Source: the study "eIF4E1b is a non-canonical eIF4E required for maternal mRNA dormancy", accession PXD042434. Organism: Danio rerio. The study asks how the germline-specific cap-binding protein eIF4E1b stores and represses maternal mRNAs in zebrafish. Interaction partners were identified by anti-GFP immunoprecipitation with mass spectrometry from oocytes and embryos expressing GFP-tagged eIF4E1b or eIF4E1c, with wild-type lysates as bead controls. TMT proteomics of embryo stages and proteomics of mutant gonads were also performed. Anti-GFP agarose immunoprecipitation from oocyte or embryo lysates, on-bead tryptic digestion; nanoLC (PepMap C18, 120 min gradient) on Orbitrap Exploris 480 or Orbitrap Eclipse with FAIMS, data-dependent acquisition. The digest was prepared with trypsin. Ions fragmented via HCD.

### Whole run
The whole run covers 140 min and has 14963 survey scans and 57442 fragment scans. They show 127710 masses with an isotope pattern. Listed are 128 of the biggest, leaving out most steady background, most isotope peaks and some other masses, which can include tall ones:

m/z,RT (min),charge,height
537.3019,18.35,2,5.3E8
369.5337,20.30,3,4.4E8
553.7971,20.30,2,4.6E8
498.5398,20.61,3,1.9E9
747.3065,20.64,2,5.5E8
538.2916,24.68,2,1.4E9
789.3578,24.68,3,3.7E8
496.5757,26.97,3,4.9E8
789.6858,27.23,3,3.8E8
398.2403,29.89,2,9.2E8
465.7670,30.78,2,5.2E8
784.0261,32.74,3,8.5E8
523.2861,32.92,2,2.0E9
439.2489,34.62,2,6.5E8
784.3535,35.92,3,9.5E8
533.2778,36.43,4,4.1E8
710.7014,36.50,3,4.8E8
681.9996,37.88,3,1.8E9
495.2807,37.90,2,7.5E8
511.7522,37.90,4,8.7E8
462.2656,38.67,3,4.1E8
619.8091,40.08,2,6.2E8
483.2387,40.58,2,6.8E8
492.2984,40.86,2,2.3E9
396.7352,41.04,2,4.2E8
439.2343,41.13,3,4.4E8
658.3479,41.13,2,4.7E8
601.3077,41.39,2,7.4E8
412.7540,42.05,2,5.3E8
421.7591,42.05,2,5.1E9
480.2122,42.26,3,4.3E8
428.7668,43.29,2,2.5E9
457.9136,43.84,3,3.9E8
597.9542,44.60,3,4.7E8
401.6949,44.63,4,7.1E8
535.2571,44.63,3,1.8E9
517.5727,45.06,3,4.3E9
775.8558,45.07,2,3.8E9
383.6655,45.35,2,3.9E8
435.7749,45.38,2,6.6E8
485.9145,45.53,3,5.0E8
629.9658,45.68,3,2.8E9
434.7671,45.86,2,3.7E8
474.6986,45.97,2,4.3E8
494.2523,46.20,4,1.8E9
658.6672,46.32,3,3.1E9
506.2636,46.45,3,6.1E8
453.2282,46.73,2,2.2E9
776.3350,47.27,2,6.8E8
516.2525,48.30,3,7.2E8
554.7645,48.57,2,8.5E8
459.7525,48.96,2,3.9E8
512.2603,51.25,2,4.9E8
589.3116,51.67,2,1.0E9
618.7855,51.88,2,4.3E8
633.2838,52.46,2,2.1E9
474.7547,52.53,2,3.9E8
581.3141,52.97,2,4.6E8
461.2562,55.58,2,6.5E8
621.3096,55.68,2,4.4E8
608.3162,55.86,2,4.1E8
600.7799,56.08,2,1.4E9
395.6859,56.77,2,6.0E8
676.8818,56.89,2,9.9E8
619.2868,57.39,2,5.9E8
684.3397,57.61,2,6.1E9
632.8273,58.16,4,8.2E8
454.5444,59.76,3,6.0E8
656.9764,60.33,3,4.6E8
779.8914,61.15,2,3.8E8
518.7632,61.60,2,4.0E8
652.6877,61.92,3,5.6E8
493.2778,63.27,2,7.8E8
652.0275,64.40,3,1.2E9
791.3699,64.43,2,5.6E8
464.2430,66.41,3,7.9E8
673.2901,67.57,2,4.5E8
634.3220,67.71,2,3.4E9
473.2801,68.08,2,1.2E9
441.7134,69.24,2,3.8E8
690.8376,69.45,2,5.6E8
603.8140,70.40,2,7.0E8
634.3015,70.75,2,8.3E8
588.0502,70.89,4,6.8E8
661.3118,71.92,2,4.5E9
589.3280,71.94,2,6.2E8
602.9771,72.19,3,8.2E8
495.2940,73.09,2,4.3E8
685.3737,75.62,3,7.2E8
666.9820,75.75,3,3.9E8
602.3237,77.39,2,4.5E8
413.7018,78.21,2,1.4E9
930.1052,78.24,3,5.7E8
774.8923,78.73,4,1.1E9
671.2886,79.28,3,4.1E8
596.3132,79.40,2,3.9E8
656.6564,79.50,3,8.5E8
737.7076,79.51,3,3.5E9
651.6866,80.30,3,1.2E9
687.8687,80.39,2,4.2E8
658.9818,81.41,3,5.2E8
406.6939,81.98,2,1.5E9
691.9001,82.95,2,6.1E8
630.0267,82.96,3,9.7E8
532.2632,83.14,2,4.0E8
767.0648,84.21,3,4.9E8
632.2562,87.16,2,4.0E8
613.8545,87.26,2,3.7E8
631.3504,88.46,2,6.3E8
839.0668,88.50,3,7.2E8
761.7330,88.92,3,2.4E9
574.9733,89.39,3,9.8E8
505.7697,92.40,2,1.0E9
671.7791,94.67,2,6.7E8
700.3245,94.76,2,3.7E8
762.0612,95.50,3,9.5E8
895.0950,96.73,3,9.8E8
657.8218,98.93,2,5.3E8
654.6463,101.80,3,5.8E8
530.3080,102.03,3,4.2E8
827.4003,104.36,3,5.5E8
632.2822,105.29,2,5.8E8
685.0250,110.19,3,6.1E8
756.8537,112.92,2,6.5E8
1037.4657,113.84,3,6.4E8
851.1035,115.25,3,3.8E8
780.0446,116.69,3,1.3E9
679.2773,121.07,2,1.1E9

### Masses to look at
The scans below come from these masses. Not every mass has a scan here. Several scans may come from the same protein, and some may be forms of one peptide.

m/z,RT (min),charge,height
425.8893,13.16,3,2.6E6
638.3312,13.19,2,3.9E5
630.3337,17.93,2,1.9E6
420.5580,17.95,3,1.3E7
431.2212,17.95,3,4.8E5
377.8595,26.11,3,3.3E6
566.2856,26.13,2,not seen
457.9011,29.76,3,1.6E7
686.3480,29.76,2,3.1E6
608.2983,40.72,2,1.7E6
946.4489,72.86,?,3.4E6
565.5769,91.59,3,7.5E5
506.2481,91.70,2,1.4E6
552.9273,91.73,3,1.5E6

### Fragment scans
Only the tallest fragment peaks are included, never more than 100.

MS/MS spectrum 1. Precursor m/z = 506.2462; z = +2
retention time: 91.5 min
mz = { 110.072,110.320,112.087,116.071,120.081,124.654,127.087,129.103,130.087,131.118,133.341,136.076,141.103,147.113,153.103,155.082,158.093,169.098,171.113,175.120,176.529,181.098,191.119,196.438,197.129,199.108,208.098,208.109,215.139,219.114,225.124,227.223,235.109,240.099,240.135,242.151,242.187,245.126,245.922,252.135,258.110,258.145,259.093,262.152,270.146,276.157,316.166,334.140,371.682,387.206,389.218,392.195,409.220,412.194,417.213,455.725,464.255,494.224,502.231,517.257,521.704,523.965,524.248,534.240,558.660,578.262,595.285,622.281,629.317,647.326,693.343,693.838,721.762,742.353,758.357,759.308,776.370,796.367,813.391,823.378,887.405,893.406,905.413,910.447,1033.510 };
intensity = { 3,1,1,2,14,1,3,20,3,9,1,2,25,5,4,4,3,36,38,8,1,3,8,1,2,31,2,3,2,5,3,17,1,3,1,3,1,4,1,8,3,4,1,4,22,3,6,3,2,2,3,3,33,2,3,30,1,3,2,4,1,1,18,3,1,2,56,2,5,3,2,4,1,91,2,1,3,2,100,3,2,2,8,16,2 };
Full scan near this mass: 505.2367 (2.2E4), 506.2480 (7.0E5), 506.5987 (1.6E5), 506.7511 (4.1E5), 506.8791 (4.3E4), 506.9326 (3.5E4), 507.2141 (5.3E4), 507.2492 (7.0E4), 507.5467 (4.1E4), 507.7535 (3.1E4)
ID: TPAFADFSR
Chance of being right: 0.90
Ions assigned:
m/z 175.12: y1
m/z 262.15: y2
m/z 409.22: y3
m/z 524.25: y4
m/z 595.29: y5
m/z 742.35: y6
m/z 371.68: y6^2+
m/z 813.39: y7
m/z 910.45: y8
m/z 455.73: y8^2+
m/z 199.11: b2
m/z 270.15: b3
m/z 417.21: b4
m/z 158.09: y1-NH3
m/z 245.13: y2-NH3
m/z 392.20: y3-NH3
m/z 578.26: y5-NH3
m/z 796.37: y7-NH3
m/z 181.10: b2-H2O
m/z 252.14: b3-H2O
m/z 171.11: a2
m/z 242.15: a3
m/z 389.22: a4
m/z 141.10: int PA-CO
m/z 169.10: int PA
m/z 191.12: int AF-CO
m/z 219.11: int AF
m/z 235.11: int FS
m/z 316.17: int PAF
m/z 334.14: int FAD
m/z 387.21: int PAFA
m/z 502.23: int PAFAD
m/z 112.09: imm. R-NH3
m/z 120.08: imm. F

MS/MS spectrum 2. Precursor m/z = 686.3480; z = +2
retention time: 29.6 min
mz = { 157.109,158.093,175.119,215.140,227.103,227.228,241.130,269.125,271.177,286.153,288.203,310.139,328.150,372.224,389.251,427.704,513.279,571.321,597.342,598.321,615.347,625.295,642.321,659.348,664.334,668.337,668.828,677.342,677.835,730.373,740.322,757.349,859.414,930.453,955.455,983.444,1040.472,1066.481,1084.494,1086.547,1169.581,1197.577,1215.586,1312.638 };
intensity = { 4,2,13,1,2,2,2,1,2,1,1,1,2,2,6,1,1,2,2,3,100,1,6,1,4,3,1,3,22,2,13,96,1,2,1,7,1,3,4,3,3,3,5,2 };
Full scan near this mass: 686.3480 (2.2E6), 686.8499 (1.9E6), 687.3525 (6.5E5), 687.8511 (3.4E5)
ID: REGVAEDPETIR
Chance of being right: 0.99
Ions assigned:
m/z 175.12: y1
m/z 288.20: y2
m/z 389.25: y3
m/z 615.35: y5
m/z 730.37: y6
m/z 859.41: y7
m/z 930.45: y8
m/z 1086.55: y10
m/z 1215.59: y11
m/z 286.15: b2
m/z 513.28: b5
m/z 642.32: b6
m/z 757.35: b7
m/z 427.70: b8^2+
m/z 983.44: b9
m/z 1084.49: b10
m/z 1197.58: b11
m/z 157.11: y1-H2O
m/z 158.09: y1-NH3
m/z 271.18: y2-NH3
m/z 372.22: y3-NH3
m/z 597.34: y5-H2O
m/z 598.32: y5-NH3
m/z 269.13: b2-NH3
m/z 625.30: b6-NH3
m/z 740.32: b7-NH3
m/z 1066.48: b10-H2O
m/z 955.46: a9
m/z 1169.58: a11
m/z 677.34: prec-H2O^2+
m/z 677.84: prec-NH3^2+
m/z 215.14: int TI
m/z 227.10: int PE
m/z 310.14: int PET-H2O
m/z 328.15: int PET

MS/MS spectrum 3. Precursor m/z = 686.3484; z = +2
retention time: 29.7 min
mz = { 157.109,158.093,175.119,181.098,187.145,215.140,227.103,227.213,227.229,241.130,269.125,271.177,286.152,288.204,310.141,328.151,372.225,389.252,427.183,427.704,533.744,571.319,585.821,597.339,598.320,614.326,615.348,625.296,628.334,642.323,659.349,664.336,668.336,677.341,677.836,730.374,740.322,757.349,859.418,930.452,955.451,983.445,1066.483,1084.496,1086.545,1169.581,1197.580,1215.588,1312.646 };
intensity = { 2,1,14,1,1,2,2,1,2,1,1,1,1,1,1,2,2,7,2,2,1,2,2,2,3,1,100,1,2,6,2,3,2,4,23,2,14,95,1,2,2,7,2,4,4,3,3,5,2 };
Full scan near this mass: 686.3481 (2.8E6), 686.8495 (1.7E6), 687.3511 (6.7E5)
The same precursor as scan 2 and at about the same time. The peaks in common include scan 2's y2, y3, y5, y6, y7, y8, y10 and y11.
ID: REGVAEDPETIR
Chance of being right: 0.99
Ions assigned:
m/z 175.12: y1
m/z 288.20: y2
m/z 389.25: y3
m/z 615.35: y5
m/z 730.37: y6
m/z 859.42: y7
m/z 930.45: y8
m/z 1086.55: y10
m/z 1215.59: y11
m/z 286.15: b2
m/z 642.32: b6
m/z 757.35: b7
m/z 427.70: b8^2+
m/z 983.45: b9
m/z 1084.50: b10
m/z 1197.58: b11
m/z 157.11: y1-H2O
m/z 158.09: y1-NH3
m/z 271.18: y2-NH3
m/z 372.23: y3-NH3
m/z 597.34: y5-H2O
m/z 598.32: y5-NH3
m/z 269.13: b2-NH3
m/z 625.30: b6-NH3
m/z 740.32: b7-NH3
m/z 1066.48: b10-H2O
m/z 533.74: b10-H2O^2+
m/z 614.33: a6
m/z 955.45: a9
m/z 1169.58: a11
m/z 677.34: prec-H2O^2+
m/z 677.84: prec-NH3^2+
m/z 187.15: int TI-CO
m/z 215.14: int TI
m/z 227.10: int PE
m/z 310.14: int PET-H2O
m/z 328.15: int PET

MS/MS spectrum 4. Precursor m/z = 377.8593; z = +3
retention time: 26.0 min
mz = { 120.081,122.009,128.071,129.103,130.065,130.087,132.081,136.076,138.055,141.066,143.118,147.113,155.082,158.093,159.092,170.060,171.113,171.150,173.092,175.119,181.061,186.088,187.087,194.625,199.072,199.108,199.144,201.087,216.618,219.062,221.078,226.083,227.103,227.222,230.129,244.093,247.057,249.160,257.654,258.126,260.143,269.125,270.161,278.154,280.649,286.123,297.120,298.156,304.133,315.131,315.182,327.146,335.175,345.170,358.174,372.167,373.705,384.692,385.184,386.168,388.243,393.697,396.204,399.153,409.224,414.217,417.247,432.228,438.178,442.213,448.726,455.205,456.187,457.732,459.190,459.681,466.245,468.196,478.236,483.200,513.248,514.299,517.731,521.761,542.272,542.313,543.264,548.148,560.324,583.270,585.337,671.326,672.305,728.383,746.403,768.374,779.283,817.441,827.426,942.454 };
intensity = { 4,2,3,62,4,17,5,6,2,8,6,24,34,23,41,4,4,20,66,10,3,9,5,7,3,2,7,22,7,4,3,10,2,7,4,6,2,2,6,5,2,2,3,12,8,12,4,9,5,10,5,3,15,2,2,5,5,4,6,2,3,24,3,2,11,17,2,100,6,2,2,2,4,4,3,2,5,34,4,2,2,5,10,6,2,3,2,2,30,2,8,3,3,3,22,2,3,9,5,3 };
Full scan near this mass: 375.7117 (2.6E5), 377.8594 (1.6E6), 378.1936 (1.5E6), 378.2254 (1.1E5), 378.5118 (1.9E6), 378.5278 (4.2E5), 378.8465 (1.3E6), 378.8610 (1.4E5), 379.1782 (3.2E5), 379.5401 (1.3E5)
ID: AENAWKPGMK
Chance of being right: 0.99
Ions assigned:
m/z 147.11: y1
m/z 278.15: y2
m/z 335.18: y3
m/z 432.23: y4
m/z 216.62: y4^2+
m/z 560.32: y5
m/z 746.40: y6
m/z 373.71: y6^2+
m/z 817.44: y7
m/z 409.22: y7^2+
m/z 466.25: y8^2+
m/z 201.09: b2
m/z 315.13: b3
m/z 386.17: b4
m/z 129.10: y1-H2O
m/z 130.09: y1-NH3
m/z 260.14: y2-H2O
m/z 414.22: y4-H2O
m/z 457.73: y8-NH3^2+
m/z 521.76: y9-H2O^2+
m/z 297.12: b3-H2O
m/z 173.09: a2
m/z 358.17: a4
m/z 155.08: int PG
m/z 158.09: int NA-CO
m/z 186.09: int NA
m/z 226.08: int EN-H2O
m/z 230.13: int AW-CO
m/z 244.09: int EN
m/z 258.13: int AW
m/z 286.12: int PGM
m/z 315.18: int WK
m/z 372.17: int NAW
m/z 159.09: imm. W

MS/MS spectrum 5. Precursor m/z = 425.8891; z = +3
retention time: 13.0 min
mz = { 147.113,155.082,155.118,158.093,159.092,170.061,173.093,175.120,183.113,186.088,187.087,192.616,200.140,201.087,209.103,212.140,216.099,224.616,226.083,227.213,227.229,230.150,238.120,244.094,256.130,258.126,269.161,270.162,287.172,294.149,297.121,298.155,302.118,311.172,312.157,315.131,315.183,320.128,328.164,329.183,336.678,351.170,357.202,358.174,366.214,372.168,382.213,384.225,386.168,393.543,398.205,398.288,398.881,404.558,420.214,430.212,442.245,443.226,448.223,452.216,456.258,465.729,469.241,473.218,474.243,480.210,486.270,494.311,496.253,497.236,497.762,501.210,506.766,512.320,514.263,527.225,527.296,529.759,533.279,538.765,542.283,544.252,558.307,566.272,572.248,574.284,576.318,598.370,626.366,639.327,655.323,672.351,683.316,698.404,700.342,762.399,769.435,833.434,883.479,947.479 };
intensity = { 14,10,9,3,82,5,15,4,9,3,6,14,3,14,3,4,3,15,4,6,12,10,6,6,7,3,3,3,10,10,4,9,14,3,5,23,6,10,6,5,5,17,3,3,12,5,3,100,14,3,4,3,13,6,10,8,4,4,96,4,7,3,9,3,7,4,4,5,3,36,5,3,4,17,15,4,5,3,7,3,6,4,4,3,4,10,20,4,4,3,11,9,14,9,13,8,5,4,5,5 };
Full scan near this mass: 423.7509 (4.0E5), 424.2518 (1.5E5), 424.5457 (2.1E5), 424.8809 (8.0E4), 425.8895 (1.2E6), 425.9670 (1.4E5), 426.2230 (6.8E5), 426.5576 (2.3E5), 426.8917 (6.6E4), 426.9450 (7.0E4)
ID: KAENAWKPGM(+15.99)K
Chance of being right: 0.99
Ions assigned:
m/z 147.11: y1
m/z 294.15: y2
m/z 351.17: y3
m/z 448.22: y4
m/z 224.62: y4^2+
m/z 576.32: y5
m/z 762.40: y6
m/z 833.43: y7
m/z 947.48: y8
m/z 474.24: y8^2+
m/z 538.77: y9^2+
m/z 574.28: y10^2+
m/z 200.14: b2
m/z 329.18: b3
m/z 443.23: b4
m/z 514.26: b5
m/z 700.34: b6
m/z 230.15: y2-CH4SO
m/z 287.17: y3-CH4SO
m/z 384.23: y4-CH4SO
m/z 430.21: y4-H2O
m/z 192.62: y4-CH4SO^2+
m/z 512.32: y5-CH4SO
m/z 698.40: y6-CH4SO
m/z 769.44: y7-CH4SO
m/z 883.48: y8-CH4SO
m/z 442.25: y8-CH4SO^2+
m/z 465.73: y8-NH3^2+
m/z 506.77: y9-CH4SO^2+
m/z 529.76: y9-H2O^2+
m/z 542.28: y10-CH4SO^2+
m/z 183.11: b2-NH3
m/z 311.17: b3-H2O
m/z 312.16: b3-NH3
m/z 496.25: b5-H2O
m/z 497.24: b5-NH3
m/z 683.32: b6-NH3
m/z 486.27: a5
m/z 672.35: a6
m/z 404.56: prec-CH4SO^3+
m/z 420.21: prec-NH3^3+
m/z 155.08: int PG
m/z 158.09: int NA-CO
m/z 173.09: int AE-CO
m/z 186.09: int NA
m/z 201.09: int AE
m/z 216.10: int EN-CO
m/z 226.08: int EN-H2O
m/z 244.09: int EN
m/z 258.13: int AW
m/z 297.12: int AEN-H2O
m/z 302.12: int PGM(+15.99)
m/z 315.13: int AEN
m/z 315.18: int WK
m/z 372.17: int NAW
m/z 386.17: int AENA
m/z 501.21: int ENAW
m/z 159.09: imm. W

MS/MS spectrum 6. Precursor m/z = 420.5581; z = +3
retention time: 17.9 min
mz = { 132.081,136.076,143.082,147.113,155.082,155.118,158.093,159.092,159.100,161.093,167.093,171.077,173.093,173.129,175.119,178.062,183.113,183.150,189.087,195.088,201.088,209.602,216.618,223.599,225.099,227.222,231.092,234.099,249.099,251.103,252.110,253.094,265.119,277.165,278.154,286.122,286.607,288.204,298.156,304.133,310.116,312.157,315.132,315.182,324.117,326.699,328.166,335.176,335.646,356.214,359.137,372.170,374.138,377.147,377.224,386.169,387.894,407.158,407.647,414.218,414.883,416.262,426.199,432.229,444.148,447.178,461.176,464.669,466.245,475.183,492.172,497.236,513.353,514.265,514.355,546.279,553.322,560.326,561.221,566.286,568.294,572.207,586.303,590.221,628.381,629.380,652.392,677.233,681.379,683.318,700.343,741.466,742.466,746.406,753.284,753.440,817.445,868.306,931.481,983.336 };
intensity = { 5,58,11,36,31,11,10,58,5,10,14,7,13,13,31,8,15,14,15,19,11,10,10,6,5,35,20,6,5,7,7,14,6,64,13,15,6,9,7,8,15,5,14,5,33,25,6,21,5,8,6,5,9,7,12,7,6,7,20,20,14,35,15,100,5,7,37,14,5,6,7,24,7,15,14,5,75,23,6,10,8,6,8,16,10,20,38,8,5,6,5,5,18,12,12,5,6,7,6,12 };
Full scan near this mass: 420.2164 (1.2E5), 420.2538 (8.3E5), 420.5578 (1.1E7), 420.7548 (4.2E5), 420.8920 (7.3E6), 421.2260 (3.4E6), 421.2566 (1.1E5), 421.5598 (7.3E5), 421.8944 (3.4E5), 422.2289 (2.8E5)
Relative to scan 5, the neutral mass is about 15.99 Da lighter. The peaks in common include that scan's b5, b6 and y1. Moved by the same mass, divided by the ion's charge: that scan's y2 to 278.15, y3 to 335.18, y4 to 432.23, y4^2+ to 216.62, y5 to 560.33.
ID: KAENAWKPGMK
Chance of being right: 0.99
Ions assigned:
m/z 147.11: y1
m/z 278.15: y2
m/z 335.18: y3
m/z 432.23: y4
m/z 216.62: y4^2+
m/z 560.33: y5
m/z 746.41: y6
m/z 817.45: y7
m/z 931.48: y8
m/z 466.25: y8^2+
m/z 566.29: y10^2+
m/z 514.27: b5
m/z 700.34: b6
m/z 414.22: y4-H2O
m/z 183.11: b2-NH3
m/z 312.16: b3-NH3
m/z 426.20: b4-NH3
m/z 497.24: b5-NH3
m/z 683.32: b6-NH3
m/z 414.88: prec-NH3^3+
m/z 286.12: int PGM
m/z 315.13: int AEN
m/z 372.17: int NAW
m/z 386.17: int AENA
m/z 159.09: imm. W

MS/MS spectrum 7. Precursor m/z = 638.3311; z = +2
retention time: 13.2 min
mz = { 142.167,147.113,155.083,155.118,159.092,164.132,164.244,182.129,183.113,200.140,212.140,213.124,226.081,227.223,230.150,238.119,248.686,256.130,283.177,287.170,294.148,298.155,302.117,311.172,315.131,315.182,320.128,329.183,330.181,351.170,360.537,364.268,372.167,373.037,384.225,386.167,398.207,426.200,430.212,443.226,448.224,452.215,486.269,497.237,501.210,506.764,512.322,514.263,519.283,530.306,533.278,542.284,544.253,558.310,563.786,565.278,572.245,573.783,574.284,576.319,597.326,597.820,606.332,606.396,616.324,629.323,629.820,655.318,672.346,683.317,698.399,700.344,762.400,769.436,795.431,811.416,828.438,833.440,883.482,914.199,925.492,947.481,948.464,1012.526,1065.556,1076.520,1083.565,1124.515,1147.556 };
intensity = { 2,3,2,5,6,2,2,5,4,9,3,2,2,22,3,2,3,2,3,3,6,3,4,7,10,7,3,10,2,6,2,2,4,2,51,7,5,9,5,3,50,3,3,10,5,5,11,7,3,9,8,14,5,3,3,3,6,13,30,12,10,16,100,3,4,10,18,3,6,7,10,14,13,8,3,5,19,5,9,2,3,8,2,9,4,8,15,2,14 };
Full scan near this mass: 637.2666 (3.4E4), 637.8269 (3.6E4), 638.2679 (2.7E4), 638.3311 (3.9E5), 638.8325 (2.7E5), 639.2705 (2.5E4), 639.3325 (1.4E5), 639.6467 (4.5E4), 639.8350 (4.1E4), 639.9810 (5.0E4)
The same neutral mass as scan 5, in a different charge state and at about the same time. Shared peaks include that scan's y2, y3, y4, y5, y6, y7, y8 and y10^2+.
ID: KAENAWKPGM(+15.99)K
Chance of being right: 0.99
Ions assigned:
m/z 147.11: y1
m/z 294.15: y2
m/z 351.17: y3
m/z 448.22: y4
m/z 576.32: y5
m/z 762.40: y6
m/z 833.44: y7
m/z 947.48: y8
m/z 1076.52: y9
m/z 1147.56: y10
m/z 574.28: y10^2+
m/z 200.14: b2
m/z 329.18: b3
m/z 443.23: b4
m/z 514.26: b5
m/z 700.34: b6
m/z 828.44: b7
m/z 925.49: b8
m/z 565.28: b10^2+
m/z 230.15: y2-CH4SO
m/z 287.17: y3-CH4SO
m/z 384.23: y4-CH4SO
m/z 430.21: y4-H2O
m/z 512.32: y5-CH4SO
m/z 698.40: y6-CH4SO
m/z 769.44: y7-CH4SO
m/z 883.48: y8-CH4SO
m/z 1012.53: y9-CH4SO
m/z 1083.57: y10-CH4SO
m/z 542.28: y10-CH4SO^2+
m/z 182.13: b2-H2O
m/z 183.11: b2-NH3
m/z 311.17: b3-H2O
m/z 426.20: b4-NH3
m/z 497.24: b5-NH3
m/z 683.32: b6-NH3
m/z 811.42: b7-NH3
m/z 1065.56: b10-CH4SO
m/z 486.27: a5
m/z 672.35: a6
m/z 606.33: prec-CH4SO^2+
m/z 629.32: prec-H2O^2+
m/z 629.82: prec-NH3^2+
m/z 283.18: int KPG
m/z 302.12: int PGM(+15.99)
m/z 315.13: int AEN
m/z 372.17: int NAW
m/z 386.17: int AENA
m/z 501.21: int ENAW
m/z 159.09: imm. W

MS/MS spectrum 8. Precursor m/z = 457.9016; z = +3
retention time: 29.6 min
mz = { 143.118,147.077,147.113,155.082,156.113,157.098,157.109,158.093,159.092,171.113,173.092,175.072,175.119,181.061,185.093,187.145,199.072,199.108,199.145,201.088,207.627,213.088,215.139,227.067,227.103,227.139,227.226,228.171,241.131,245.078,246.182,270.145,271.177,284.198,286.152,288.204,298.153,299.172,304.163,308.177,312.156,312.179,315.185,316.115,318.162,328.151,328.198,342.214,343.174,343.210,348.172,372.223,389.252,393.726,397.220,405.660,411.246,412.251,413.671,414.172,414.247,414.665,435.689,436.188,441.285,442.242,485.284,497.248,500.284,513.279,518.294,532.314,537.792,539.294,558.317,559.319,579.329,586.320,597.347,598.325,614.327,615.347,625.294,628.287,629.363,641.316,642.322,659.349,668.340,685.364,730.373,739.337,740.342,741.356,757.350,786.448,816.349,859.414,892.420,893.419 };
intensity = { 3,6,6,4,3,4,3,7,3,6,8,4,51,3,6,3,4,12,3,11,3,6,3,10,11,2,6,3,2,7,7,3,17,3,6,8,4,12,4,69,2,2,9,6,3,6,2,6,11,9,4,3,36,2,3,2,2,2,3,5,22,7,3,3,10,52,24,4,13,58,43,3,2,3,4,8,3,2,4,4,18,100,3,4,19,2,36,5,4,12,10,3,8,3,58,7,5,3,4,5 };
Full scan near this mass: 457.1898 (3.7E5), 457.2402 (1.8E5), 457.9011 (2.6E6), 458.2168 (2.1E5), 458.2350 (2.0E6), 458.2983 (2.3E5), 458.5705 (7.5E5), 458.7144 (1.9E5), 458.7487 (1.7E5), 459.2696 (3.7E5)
Same neutral mass as scan 3, at another charge and at about the same time. Shared peaks include that scan's b6, b7, y1, y2, y3, y5, y6 and y7.
ID: REGVAEDPETIR
Chance of being right: 0.99
Ions assigned:
m/z 175.12: y1
m/z 288.20: y2
m/z 389.25: y3
m/z 518.29: y4
m/z 615.35: y5
m/z 308.18: y5^2+
m/z 730.37: y6
m/z 859.41: y7
m/z 286.15: b2
m/z 343.17: b3
m/z 442.24: b4
m/z 513.28: b5
m/z 642.32: b6
m/z 757.35: b7
m/z 157.11: y1-H2O
m/z 158.09: y1-NH3
m/z 271.18: y2-NH3
m/z 372.22: y3-NH3
m/z 500.28: y4-H2O
m/z 598.33: y5-NH3
m/z 299.17: y5-H2O^2+
m/z 625.29: b6-NH3
m/z 739.34: b7-H2O
m/z 414.25: a4
m/z 485.28: a5
m/z 614.33: a6
m/z 143.12: int VA-CO
m/z 157.10: int GV
m/z 171.11: int VA
m/z 173.09: int AE-CO
m/z 185.09: int DP-CO
m/z 187.15: int TI-CO
m/z 199.11: int PE-CO
m/z 201.09: int AE
m/z 213.09: int DP
m/z 215.14: int TI
m/z 227.07: int ED-H2O
m/z 227.10: int PE
m/z 245.08: int ED
m/z 316.12: int AED
m/z 328.15: int PET

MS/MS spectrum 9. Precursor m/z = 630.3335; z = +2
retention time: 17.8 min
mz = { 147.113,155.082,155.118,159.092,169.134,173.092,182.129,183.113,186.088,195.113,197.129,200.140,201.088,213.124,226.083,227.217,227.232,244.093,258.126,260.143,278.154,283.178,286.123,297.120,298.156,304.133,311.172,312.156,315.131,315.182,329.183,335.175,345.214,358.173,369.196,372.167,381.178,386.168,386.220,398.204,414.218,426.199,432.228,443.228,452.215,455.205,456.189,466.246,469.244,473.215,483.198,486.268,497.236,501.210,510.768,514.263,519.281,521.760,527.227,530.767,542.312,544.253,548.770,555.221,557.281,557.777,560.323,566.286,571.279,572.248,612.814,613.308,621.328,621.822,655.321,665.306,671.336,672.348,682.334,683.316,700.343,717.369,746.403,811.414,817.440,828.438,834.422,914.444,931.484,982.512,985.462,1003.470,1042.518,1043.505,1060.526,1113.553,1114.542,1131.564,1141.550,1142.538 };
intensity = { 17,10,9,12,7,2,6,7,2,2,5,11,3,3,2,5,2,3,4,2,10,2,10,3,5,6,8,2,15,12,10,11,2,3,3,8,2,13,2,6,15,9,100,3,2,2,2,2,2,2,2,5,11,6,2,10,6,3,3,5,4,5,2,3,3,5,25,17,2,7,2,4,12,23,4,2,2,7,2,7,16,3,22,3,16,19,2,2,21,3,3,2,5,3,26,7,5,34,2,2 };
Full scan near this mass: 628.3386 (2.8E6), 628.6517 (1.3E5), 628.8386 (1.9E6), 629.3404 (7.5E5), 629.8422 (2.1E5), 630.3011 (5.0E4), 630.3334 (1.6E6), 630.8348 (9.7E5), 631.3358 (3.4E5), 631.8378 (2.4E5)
The same neutral mass as scan 6, at another charge and at about the same time. Shared peaks include that scan's y3, y4, y5, y6, y7, y8, y8^2+ and y10^2+.
ID: KAENAWKPGMK
Chance of being right: 0.99
Ions assigned:
m/z 147.11: y1
m/z 278.15: y2
m/z 335.18: y3
m/z 432.23: y4
m/z 560.32: y5
m/z 746.40: y6
m/z 817.44: y7
m/z 931.48: y8
m/z 466.25: y8^2+
m/z 1060.53: y9
m/z 530.77: y9^2+
m/z 1131.56: y10
m/z 566.29: y10^2+
m/z 200.14: b2
m/z 329.18: b3
m/z 443.23: b4
m/z 514.26: b5
m/z 700.34: b6
m/z 828.44: b7
m/z 982.51: b9
m/z 1113.55: b10
m/z 557.28: b10^2+
m/z 260.14: y2-H2O
m/z 414.22: y4-H2O
m/z 1042.52: y9-H2O
m/z 1043.51: y9-NH3
m/z 521.76: y9-H2O^2+
m/z 1114.54: y10-NH3
m/z 557.78: y10-NH3^2+
m/z 182.13: b2-H2O
m/z 183.11: b2-NH3
m/z 311.17: b3-H2O
m/z 312.16: b3-NH3
m/z 426.20: b4-NH3
m/z 497.24: b5-NH3
m/z 682.33: b6-H2O
m/z 683.32: b6-NH3
m/z 811.41: b7-NH3
m/z 548.77: b10-NH3^2+
m/z 486.27: a5
m/z 672.35: a6
m/z 621.33: prec-H2O^2+
m/z 621.82: prec-NH3^2+
m/z 155.08: int PG
m/z 173.09: int AE-CO
m/z 186.09: int NA
m/z 201.09: int AE
m/z 226.08: int EN-H2O
m/z 244.09: int EN
m/z 258.13: int AW
m/z 283.18: int KPG
m/z 286.12: int PGM
m/z 297.12: int AEN-H2O
m/z 315.13: int AEN
m/z 315.18: int WK
m/z 372.17: int NAW
m/z 386.17: int AENA
m/z 386.22: int AWK
m/z 501.21: int ENAW
m/z 159.09: imm. W

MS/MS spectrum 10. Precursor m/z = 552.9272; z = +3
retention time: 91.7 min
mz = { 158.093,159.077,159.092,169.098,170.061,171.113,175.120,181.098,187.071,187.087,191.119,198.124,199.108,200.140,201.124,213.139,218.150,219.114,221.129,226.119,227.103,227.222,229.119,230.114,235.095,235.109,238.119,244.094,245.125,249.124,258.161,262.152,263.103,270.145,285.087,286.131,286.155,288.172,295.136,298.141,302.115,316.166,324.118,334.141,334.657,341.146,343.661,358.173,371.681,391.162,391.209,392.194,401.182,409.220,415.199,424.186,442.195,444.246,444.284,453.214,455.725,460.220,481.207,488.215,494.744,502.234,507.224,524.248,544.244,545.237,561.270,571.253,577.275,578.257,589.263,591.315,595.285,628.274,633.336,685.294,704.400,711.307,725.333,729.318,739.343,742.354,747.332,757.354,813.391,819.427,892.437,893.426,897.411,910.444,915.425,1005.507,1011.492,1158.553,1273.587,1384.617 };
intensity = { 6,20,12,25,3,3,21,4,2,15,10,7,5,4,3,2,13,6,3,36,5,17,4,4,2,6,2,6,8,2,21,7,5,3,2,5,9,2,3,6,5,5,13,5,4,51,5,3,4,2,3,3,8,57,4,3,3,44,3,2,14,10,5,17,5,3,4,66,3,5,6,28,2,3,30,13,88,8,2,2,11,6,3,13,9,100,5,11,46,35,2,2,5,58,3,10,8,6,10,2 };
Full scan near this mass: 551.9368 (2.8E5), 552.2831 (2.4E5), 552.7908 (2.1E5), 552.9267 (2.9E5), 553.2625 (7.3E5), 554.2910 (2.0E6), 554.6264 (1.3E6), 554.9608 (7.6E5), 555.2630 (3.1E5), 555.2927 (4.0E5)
Relative to scan 1, the neutral mass is about 645.28 Da heavier. The two peak together, so the shorter may have broken off the longer in the ion source. Shared peaks include that scan's y3, y4, y5, y6, y6^2+, y7, y8 and y8^2+. Moved by the same mass: that scan's b3 to 915.43 (b9 here).
ID: GTPQDFTPAFADFSR
Chance of being right: 0.99
Ions assigned:
m/z 175.12: y1
m/z 262.15: y2
m/z 409.22: y3
m/z 524.25: y4
m/z 595.29: y5
m/z 742.35: y6
m/z 371.68: y6^2+
m/z 813.39: y7
m/z 910.44: y8
m/z 455.73: y8^2+
m/z 1011.49: y9
m/z 1158.55: y10
m/z 1273.59: y11
m/z 159.08: b2
m/z 747.33: b7
m/z 915.43: b9
m/z 158.09: y1-NH3
m/z 245.13: y2-NH3
m/z 391.21: y3-H2O
m/z 392.19: y3-NH3
m/z 507.22: y4-NH3
m/z 577.28: y5-H2O
m/z 578.26: y5-NH3
m/z 725.33: y6-NH3
m/z 892.44: y8-H2O
m/z 1384.62: y12-NH3
m/z 238.12: b3-H2O
m/z 481.21: b5-H2O
m/z 628.27: b6-H2O
m/z 729.32: b7-H2O
m/z 897.41: b9-H2O
m/z 169.10: int PA
m/z 171.11: int TP-CO
m/z 181.10: int TP-H2O
m/z 187.07: int AD
m/z 191.12: int AF-CO
m/z 198.12: int PQ-CO
m/z 199.11: int TP
m/z 219.11: int AF
m/z 221.13: int FT-CO
m/z 226.12: int PQ
m/z 235.11: int FS
m/z 244.09: int QD
m/z 249.12: int FT
m/z 263.10: int DF
m/z 270.15: int TPA
m/z 316.17: int PAF
m/z 334.14: int FAD
m/z 341.15: int PQD
m/z 391.16: int QDF
m/z 442.20: int TPQD
m/z 488.22: int PQDF
m/z 502.23: int PAFAD
m/z 589.26: int PQDFT
Further peaks fit a co-eluting peptide: VWDLFPEAK [z=2] - y2 218.15, b2 286.16, b3 401.18, y4 444.25, y5 591.32, y6 704.40, y7 819.43, y8 1005.51

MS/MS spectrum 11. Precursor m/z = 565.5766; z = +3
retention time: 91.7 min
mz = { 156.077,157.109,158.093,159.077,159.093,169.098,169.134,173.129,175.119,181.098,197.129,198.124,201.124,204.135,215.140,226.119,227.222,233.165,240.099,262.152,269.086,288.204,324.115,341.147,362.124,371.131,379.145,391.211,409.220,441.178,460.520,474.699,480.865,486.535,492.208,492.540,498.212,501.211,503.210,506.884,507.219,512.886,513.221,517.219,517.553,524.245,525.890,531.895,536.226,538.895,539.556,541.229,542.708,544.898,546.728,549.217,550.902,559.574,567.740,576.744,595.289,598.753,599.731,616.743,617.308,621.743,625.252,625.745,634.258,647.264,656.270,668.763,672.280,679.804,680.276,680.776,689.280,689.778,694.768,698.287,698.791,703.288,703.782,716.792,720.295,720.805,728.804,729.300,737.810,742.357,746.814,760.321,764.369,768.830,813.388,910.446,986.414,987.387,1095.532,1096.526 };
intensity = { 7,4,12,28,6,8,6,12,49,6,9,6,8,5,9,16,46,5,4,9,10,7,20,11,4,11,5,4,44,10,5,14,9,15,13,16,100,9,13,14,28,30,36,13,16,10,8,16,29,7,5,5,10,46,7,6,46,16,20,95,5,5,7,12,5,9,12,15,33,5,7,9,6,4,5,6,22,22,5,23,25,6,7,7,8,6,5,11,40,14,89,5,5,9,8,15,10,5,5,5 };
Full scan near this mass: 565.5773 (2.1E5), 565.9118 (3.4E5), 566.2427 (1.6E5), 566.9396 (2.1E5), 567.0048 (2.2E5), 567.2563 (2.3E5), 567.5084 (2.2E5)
Relative to scan 10, the neutral mass is about 37.95 Da heavier. Recurring here: scan 10's y1, y2, y3, y4, y5, y6, y7 and y8.
ID: GTPQDFTPAFADFSR, carrying a calcium ion in place of two protons (+37.947 Da) at an undetermined site
Chance of being right: 0.90
Ions assigned:
m/z 175.12: y1
m/z 262.15: y2
m/z 409.22: y3
m/z 524.25: y4
m/z 595.29: y5
m/z 742.36: y6
m/z 813.39: y7
m/z 910.45: y8
m/z 656.27: y11^2+
m/z 720.30: y12^2+
m/z 768.83: y13^2+
m/z 512.89: y13^3+
m/z 159.08: b2
m/z 157.11: y1-H2O
m/z 158.09: y1-NH3
m/z 391.21: y3-H2O
m/z 507.22: y4-NH3
m/z 647.26: y11-H2O^2+
m/z 760.32: y13-NH3^2+
m/z 559.57: prec-H2O^3+
m/z 513.22: y13^3+ 13C

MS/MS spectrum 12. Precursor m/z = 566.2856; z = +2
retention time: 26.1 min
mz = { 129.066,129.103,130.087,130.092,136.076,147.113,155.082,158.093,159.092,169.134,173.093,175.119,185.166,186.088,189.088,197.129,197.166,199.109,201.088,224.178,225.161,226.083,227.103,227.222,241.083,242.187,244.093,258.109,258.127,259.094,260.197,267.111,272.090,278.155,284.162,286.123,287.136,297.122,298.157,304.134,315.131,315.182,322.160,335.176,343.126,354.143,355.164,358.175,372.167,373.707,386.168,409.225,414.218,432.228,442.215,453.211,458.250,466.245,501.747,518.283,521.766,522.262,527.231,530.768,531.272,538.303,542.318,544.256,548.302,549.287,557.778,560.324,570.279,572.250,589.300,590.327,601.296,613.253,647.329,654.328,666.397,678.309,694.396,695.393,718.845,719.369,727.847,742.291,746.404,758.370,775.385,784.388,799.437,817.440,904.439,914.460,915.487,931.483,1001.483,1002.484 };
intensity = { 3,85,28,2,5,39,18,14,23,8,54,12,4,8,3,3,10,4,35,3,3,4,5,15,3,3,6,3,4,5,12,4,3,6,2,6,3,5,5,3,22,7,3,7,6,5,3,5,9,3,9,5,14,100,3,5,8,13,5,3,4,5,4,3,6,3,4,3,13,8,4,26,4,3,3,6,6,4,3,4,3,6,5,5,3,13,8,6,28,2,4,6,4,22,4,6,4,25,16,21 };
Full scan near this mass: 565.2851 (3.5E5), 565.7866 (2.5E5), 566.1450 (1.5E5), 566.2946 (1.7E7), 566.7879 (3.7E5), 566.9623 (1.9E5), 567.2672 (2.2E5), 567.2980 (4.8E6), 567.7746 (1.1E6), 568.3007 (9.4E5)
Same neutral mass as scan 4, at another charge and at about the same time. Shared peaks include that scan's y3, y4, y5, y6, y6^2+, y7, y7^2+ and y8^2+.
ID: AENAWKPGMK
Chance of being right: 0.99
Ions assigned:
m/z 147.11: y1
m/z 278.16: y2
m/z 335.18: y3
m/z 432.23: y4
m/z 560.32: y5
m/z 746.40: y6
m/z 373.71: y6^2+
m/z 817.44: y7
m/z 409.23: y7^2+
m/z 931.48: y8
m/z 466.25: y8^2+
m/z 530.77: y9^2+
m/z 201.09: b2
m/z 315.13: b3
m/z 386.17: b4
m/z 572.25: b5
m/z 129.10: y1-H2O
m/z 130.09: y1-NH3
m/z 414.22: y4-H2O
m/z 914.46: y8-NH3
m/z 521.77: y9-H2O^2+
m/z 297.12: b3-H2O
m/z 173.09: a2
m/z 287.14: a3
m/z 358.18: a4
m/z 544.26: a5
m/z 557.78: prec-NH3^2+
m/z 155.08: int PG
m/z 158.09: int NA-CO
m/z 186.09: int NA
m/z 226.08: int EN-H2O
m/z 244.09: int EN
m/z 258.13: int AW
m/z 286.12: int PGM
m/z 315.18: int WK
m/z 372.17: int NAW
m/z 159.09: imm. W
Further peaks fit a co-eluting peptide: KLVSEHPEQEEEIK [z=3] - b2 242.19, y2 260.20, y4 518.28, y5 647.33, y6 775.39, y8 1001.48

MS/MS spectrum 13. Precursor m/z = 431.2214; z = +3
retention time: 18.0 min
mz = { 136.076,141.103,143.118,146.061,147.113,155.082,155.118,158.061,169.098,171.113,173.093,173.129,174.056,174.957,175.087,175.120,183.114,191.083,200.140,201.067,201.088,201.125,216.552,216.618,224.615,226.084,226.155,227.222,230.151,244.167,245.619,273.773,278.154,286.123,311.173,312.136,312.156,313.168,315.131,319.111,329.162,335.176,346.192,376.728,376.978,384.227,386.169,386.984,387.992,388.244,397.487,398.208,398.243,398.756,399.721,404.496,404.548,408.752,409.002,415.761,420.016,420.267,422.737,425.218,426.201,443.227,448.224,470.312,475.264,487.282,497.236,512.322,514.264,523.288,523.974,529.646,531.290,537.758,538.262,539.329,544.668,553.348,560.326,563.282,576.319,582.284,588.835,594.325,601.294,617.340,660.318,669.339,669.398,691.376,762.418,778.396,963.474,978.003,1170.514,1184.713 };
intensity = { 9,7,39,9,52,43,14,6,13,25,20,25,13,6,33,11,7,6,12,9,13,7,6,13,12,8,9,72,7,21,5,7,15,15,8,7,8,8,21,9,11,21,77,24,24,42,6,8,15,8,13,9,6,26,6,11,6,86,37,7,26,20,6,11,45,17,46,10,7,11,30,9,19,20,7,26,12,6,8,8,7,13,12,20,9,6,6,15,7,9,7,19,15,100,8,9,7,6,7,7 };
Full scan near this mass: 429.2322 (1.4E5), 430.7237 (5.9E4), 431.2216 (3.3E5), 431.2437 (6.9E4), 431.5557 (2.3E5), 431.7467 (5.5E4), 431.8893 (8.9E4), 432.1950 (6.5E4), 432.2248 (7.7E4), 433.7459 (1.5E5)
Compared with scan 6, this peptide measures about 31.99 Da heavier. Shared peaks include scan 6's b5, y1, y2, y3, y4^2+ and y5. Shifted by that mass, divided by the ion's charge: scan 6's y6 to 778.40, y8 to 963.47, y10^2+ to 582.28.
ID: KAENAW(+31.99)KPGMK
Chance of being right: 0.90
Ions assigned:
m/z 147.11: y1
m/z 278.15: y2
m/z 335.18: y3
m/z 216.62: y4^2+
m/z 560.33: y5
m/z 778.40: y6
m/z 425.22: y7^2+
m/z 963.47: y8
m/z 582.28: y10^2+
m/z 200.14: b2
m/z 443.23: b4
m/z 514.26: b5
m/z 537.76: y9-H2O^2+
m/z 183.11: b2-NH3
m/z 311.17: b3-H2O
m/z 312.16: b3-NH3
m/z 426.20: b4-NH3
m/z 497.24: b5-NH3

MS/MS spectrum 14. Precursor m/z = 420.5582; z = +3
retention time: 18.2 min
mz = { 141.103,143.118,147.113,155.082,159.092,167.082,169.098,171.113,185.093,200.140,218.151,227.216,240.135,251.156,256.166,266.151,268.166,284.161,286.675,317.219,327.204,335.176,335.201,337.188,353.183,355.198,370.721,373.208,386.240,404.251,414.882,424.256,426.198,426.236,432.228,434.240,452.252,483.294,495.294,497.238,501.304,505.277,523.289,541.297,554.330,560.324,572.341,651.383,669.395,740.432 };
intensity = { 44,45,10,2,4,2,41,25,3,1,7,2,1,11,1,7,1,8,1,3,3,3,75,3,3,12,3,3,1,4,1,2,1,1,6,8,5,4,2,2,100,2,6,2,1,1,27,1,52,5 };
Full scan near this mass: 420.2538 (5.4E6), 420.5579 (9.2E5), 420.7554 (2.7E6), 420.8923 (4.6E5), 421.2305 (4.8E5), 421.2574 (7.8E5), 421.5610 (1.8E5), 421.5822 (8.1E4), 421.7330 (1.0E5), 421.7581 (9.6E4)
Same precursor as scan 6 and at about the same time. Recurring here: scan 6's y1, y3, y4 and y5.
ID: KAENAWKPGMK
Chance of being right: 0.90
Ions assigned:
m/z 147.11: y1
m/z 335.18: y3
m/z 432.23: y4
m/z 560.32: y5
m/z 200.14: b2
m/z 426.20: b4-NH3
m/z 497.24: b5-NH3
m/z 414.88: prec-NH3^3+
m/z 159.09: imm. W
Further peaks fit a co-eluting peptide: VAPAPSVAK [z=2] - b2 171.11, y2 218.15, b3 268.17, y3 317.22, y4 404.25, y5 501.30, b6 523.29, y6 572.34, y7 669.40, y8 740.43

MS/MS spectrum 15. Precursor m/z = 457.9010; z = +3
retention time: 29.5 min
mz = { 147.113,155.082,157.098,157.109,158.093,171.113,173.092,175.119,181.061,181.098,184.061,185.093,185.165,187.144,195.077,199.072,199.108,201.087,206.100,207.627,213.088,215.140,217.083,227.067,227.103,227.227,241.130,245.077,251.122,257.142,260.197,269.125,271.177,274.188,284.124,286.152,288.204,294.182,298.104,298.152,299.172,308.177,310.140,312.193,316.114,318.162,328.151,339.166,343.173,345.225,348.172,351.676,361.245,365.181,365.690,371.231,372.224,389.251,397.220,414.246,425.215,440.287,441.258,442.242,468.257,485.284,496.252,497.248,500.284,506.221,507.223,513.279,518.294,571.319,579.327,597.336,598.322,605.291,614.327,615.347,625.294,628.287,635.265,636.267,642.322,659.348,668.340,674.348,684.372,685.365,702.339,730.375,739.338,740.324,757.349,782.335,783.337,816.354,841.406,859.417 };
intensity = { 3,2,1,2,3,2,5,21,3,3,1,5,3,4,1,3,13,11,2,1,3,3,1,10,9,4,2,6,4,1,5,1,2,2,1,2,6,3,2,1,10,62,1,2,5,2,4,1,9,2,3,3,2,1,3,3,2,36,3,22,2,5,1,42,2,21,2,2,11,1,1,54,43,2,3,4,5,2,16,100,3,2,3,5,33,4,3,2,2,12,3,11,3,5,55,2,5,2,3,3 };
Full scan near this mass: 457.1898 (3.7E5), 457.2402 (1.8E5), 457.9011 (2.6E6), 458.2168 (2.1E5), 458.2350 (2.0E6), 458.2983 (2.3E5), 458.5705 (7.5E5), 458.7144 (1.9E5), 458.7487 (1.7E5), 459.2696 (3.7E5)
Same neutral mass as scan 2, at another charge and at about the same time. The peaks in common include that scan's b6, b7, y1, y2, y3, y5, y6 and y7.
ID: REGVAEDPETIR
Chance of being right: 0.99
Ions assigned:
m/z 175.12: y1
m/z 288.20: y2
m/z 389.25: y3
m/z 518.29: y4
m/z 615.35: y5
m/z 308.18: y5^2+
m/z 730.38: y6
m/z 365.69: y6^2+
m/z 859.42: y7
m/z 286.15: b2
m/z 343.17: b3
m/z 442.24: b4
m/z 513.28: b5
m/z 257.14: b5^2+
m/z 642.32: b6
m/z 757.35: b7
m/z 157.11: y1-H2O
m/z 158.09: y1-NH3
m/z 271.18: y2-NH3
m/z 372.22: y3-NH3
m/z 500.28: y4-H2O
m/z 597.34: y5-H2O
m/z 598.32: y5-NH3
m/z 299.17: y5-H2O^2+
m/z 841.41: y7-H2O
m/z 269.13: b2-NH3
m/z 425.22: b4-NH3
m/z 496.25: b5-NH3
m/z 625.29: b6-NH3
m/z 739.34: b7-H2O
m/z 740.32: b7-NH3
m/z 414.25: a4
m/z 485.28: a5
m/z 614.33: a6
m/z 157.10: int GV
m/z 171.11: int VA
m/z 173.09: int AE-CO
m/z 185.09: int DP-CO
m/z 187.14: int TI-CO
m/z 199.11: int PE-CO
m/z 201.09: int AE
m/z 213.09: int DP
m/z 215.14: int TI
m/z 217.08: int ED-CO
m/z 227.07: int ED-H2O
m/z 227.10: int PE
m/z 245.08: int ED
m/z 298.10: int AED-H2O
m/z 310.14: int PET-H2O
m/z 316.11: int AED
m/z 328.15: int PET

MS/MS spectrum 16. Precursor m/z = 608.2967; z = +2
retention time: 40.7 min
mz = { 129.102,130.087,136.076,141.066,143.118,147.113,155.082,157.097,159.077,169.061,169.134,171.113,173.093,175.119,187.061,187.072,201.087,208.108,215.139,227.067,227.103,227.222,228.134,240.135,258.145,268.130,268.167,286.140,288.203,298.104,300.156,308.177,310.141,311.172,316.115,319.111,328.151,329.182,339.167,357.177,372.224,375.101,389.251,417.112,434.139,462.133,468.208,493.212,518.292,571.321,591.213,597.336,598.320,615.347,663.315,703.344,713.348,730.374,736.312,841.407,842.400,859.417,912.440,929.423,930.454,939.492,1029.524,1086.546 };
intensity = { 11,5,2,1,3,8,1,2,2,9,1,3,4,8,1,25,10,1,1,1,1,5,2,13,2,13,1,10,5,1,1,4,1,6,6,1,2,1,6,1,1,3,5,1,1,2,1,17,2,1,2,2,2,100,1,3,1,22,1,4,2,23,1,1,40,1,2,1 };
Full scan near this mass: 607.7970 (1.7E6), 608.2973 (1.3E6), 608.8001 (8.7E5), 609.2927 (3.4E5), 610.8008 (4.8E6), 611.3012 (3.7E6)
Against scan 15, this peptide measures about 156.10 Da lighter. The peaks in common include scan 15's y1, y2, y3, y4, y5, y5^2+, y6 and y7. Moved by the same mass: that scan's b3 to 187.07 (b2 here), b4 to 286.14 (b3 here), b5 to 357.18 (b4 here).
ID: EGVAEDPETIR
Chance of being right: 0.99
Ions assigned:
m/z 175.12: y1
m/z 288.20: y2
m/z 389.25: y3
m/z 518.29: y4
m/z 615.35: y5
m/z 308.18: y5^2+
m/z 730.37: y6
m/z 859.42: y7
m/z 930.45: y8
m/z 1029.52: y9
m/z 1086.55: y10
m/z 187.07: b2
m/z 286.14: b3
m/z 357.18: b4
m/z 372.22: y3-NH3
m/z 597.34: y5-H2O
m/z 598.32: y5-NH3
m/z 713.35: y6-NH3
m/z 841.41: y7-H2O
m/z 912.44: y8-H2O
m/z 169.06: b2-H2O
m/z 268.13: b3-H2O
m/z 339.17: b4-H2O
m/z 468.21: b5-H2O
m/z 159.08: a2
m/z 258.15: a3
m/z 329.18: a4
m/z 129.10: int GV-CO
m/z 143.12: int VA-CO
m/z 157.10: int GV
m/z 171.11: int VA
m/z 173.09: int AE-CO
m/z 201.09: int AE
m/z 215.14: int TI
m/z 227.10: int PE
m/z 228.13: int GVA
m/z 298.10: int AED-H2O
m/z 300.16: int VAE
m/z 310.14: int PET-H2O
m/z 316.12: int AED
m/z 328.15: int PET

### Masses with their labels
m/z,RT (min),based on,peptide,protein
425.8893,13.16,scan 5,KAENAWKPGM(+15.99)K,eif4g3a
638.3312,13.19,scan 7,KAENAWKPGM(+15.99)K,eif4g3a
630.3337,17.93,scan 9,KAENAWKPGMK,eif4g3a
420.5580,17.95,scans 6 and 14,KAENAWKPGMK,eif4g3a
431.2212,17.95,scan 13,KAENAW(+31.99)KPGMK,eif4g3a
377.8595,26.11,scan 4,AENAWKPGMK,eif4g3a
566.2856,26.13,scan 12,AENAWKPGMK,eif4g3a
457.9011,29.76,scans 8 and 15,REGVAEDPETIR,eif4g3a
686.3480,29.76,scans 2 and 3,REGVAEDPETIR,eif4g3a
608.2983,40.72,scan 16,EGVAEDPETIR,eif4g3a
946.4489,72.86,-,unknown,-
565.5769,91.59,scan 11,"GTPQDFTPAFADFSR plus a calcium ion in place of two protons (+37.947 Da), site not determined",eif4g3a
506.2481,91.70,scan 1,TPAFADFSR,eif4g3a
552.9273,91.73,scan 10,GTPQDFTPAFADFSR,eif4g3a

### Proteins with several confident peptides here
- Scans 1, 2, 3, 4, 5, 6, 7, 8, 9, 10, 11, 12, 13, 14, 15 and 16: 6 peptides of Eukaryotic translation initiation factor 4 gamma, 3a (eif4g3a, A0A140LGN9). These scans cover residues 800-814 and 849-871 of its 1711 residues.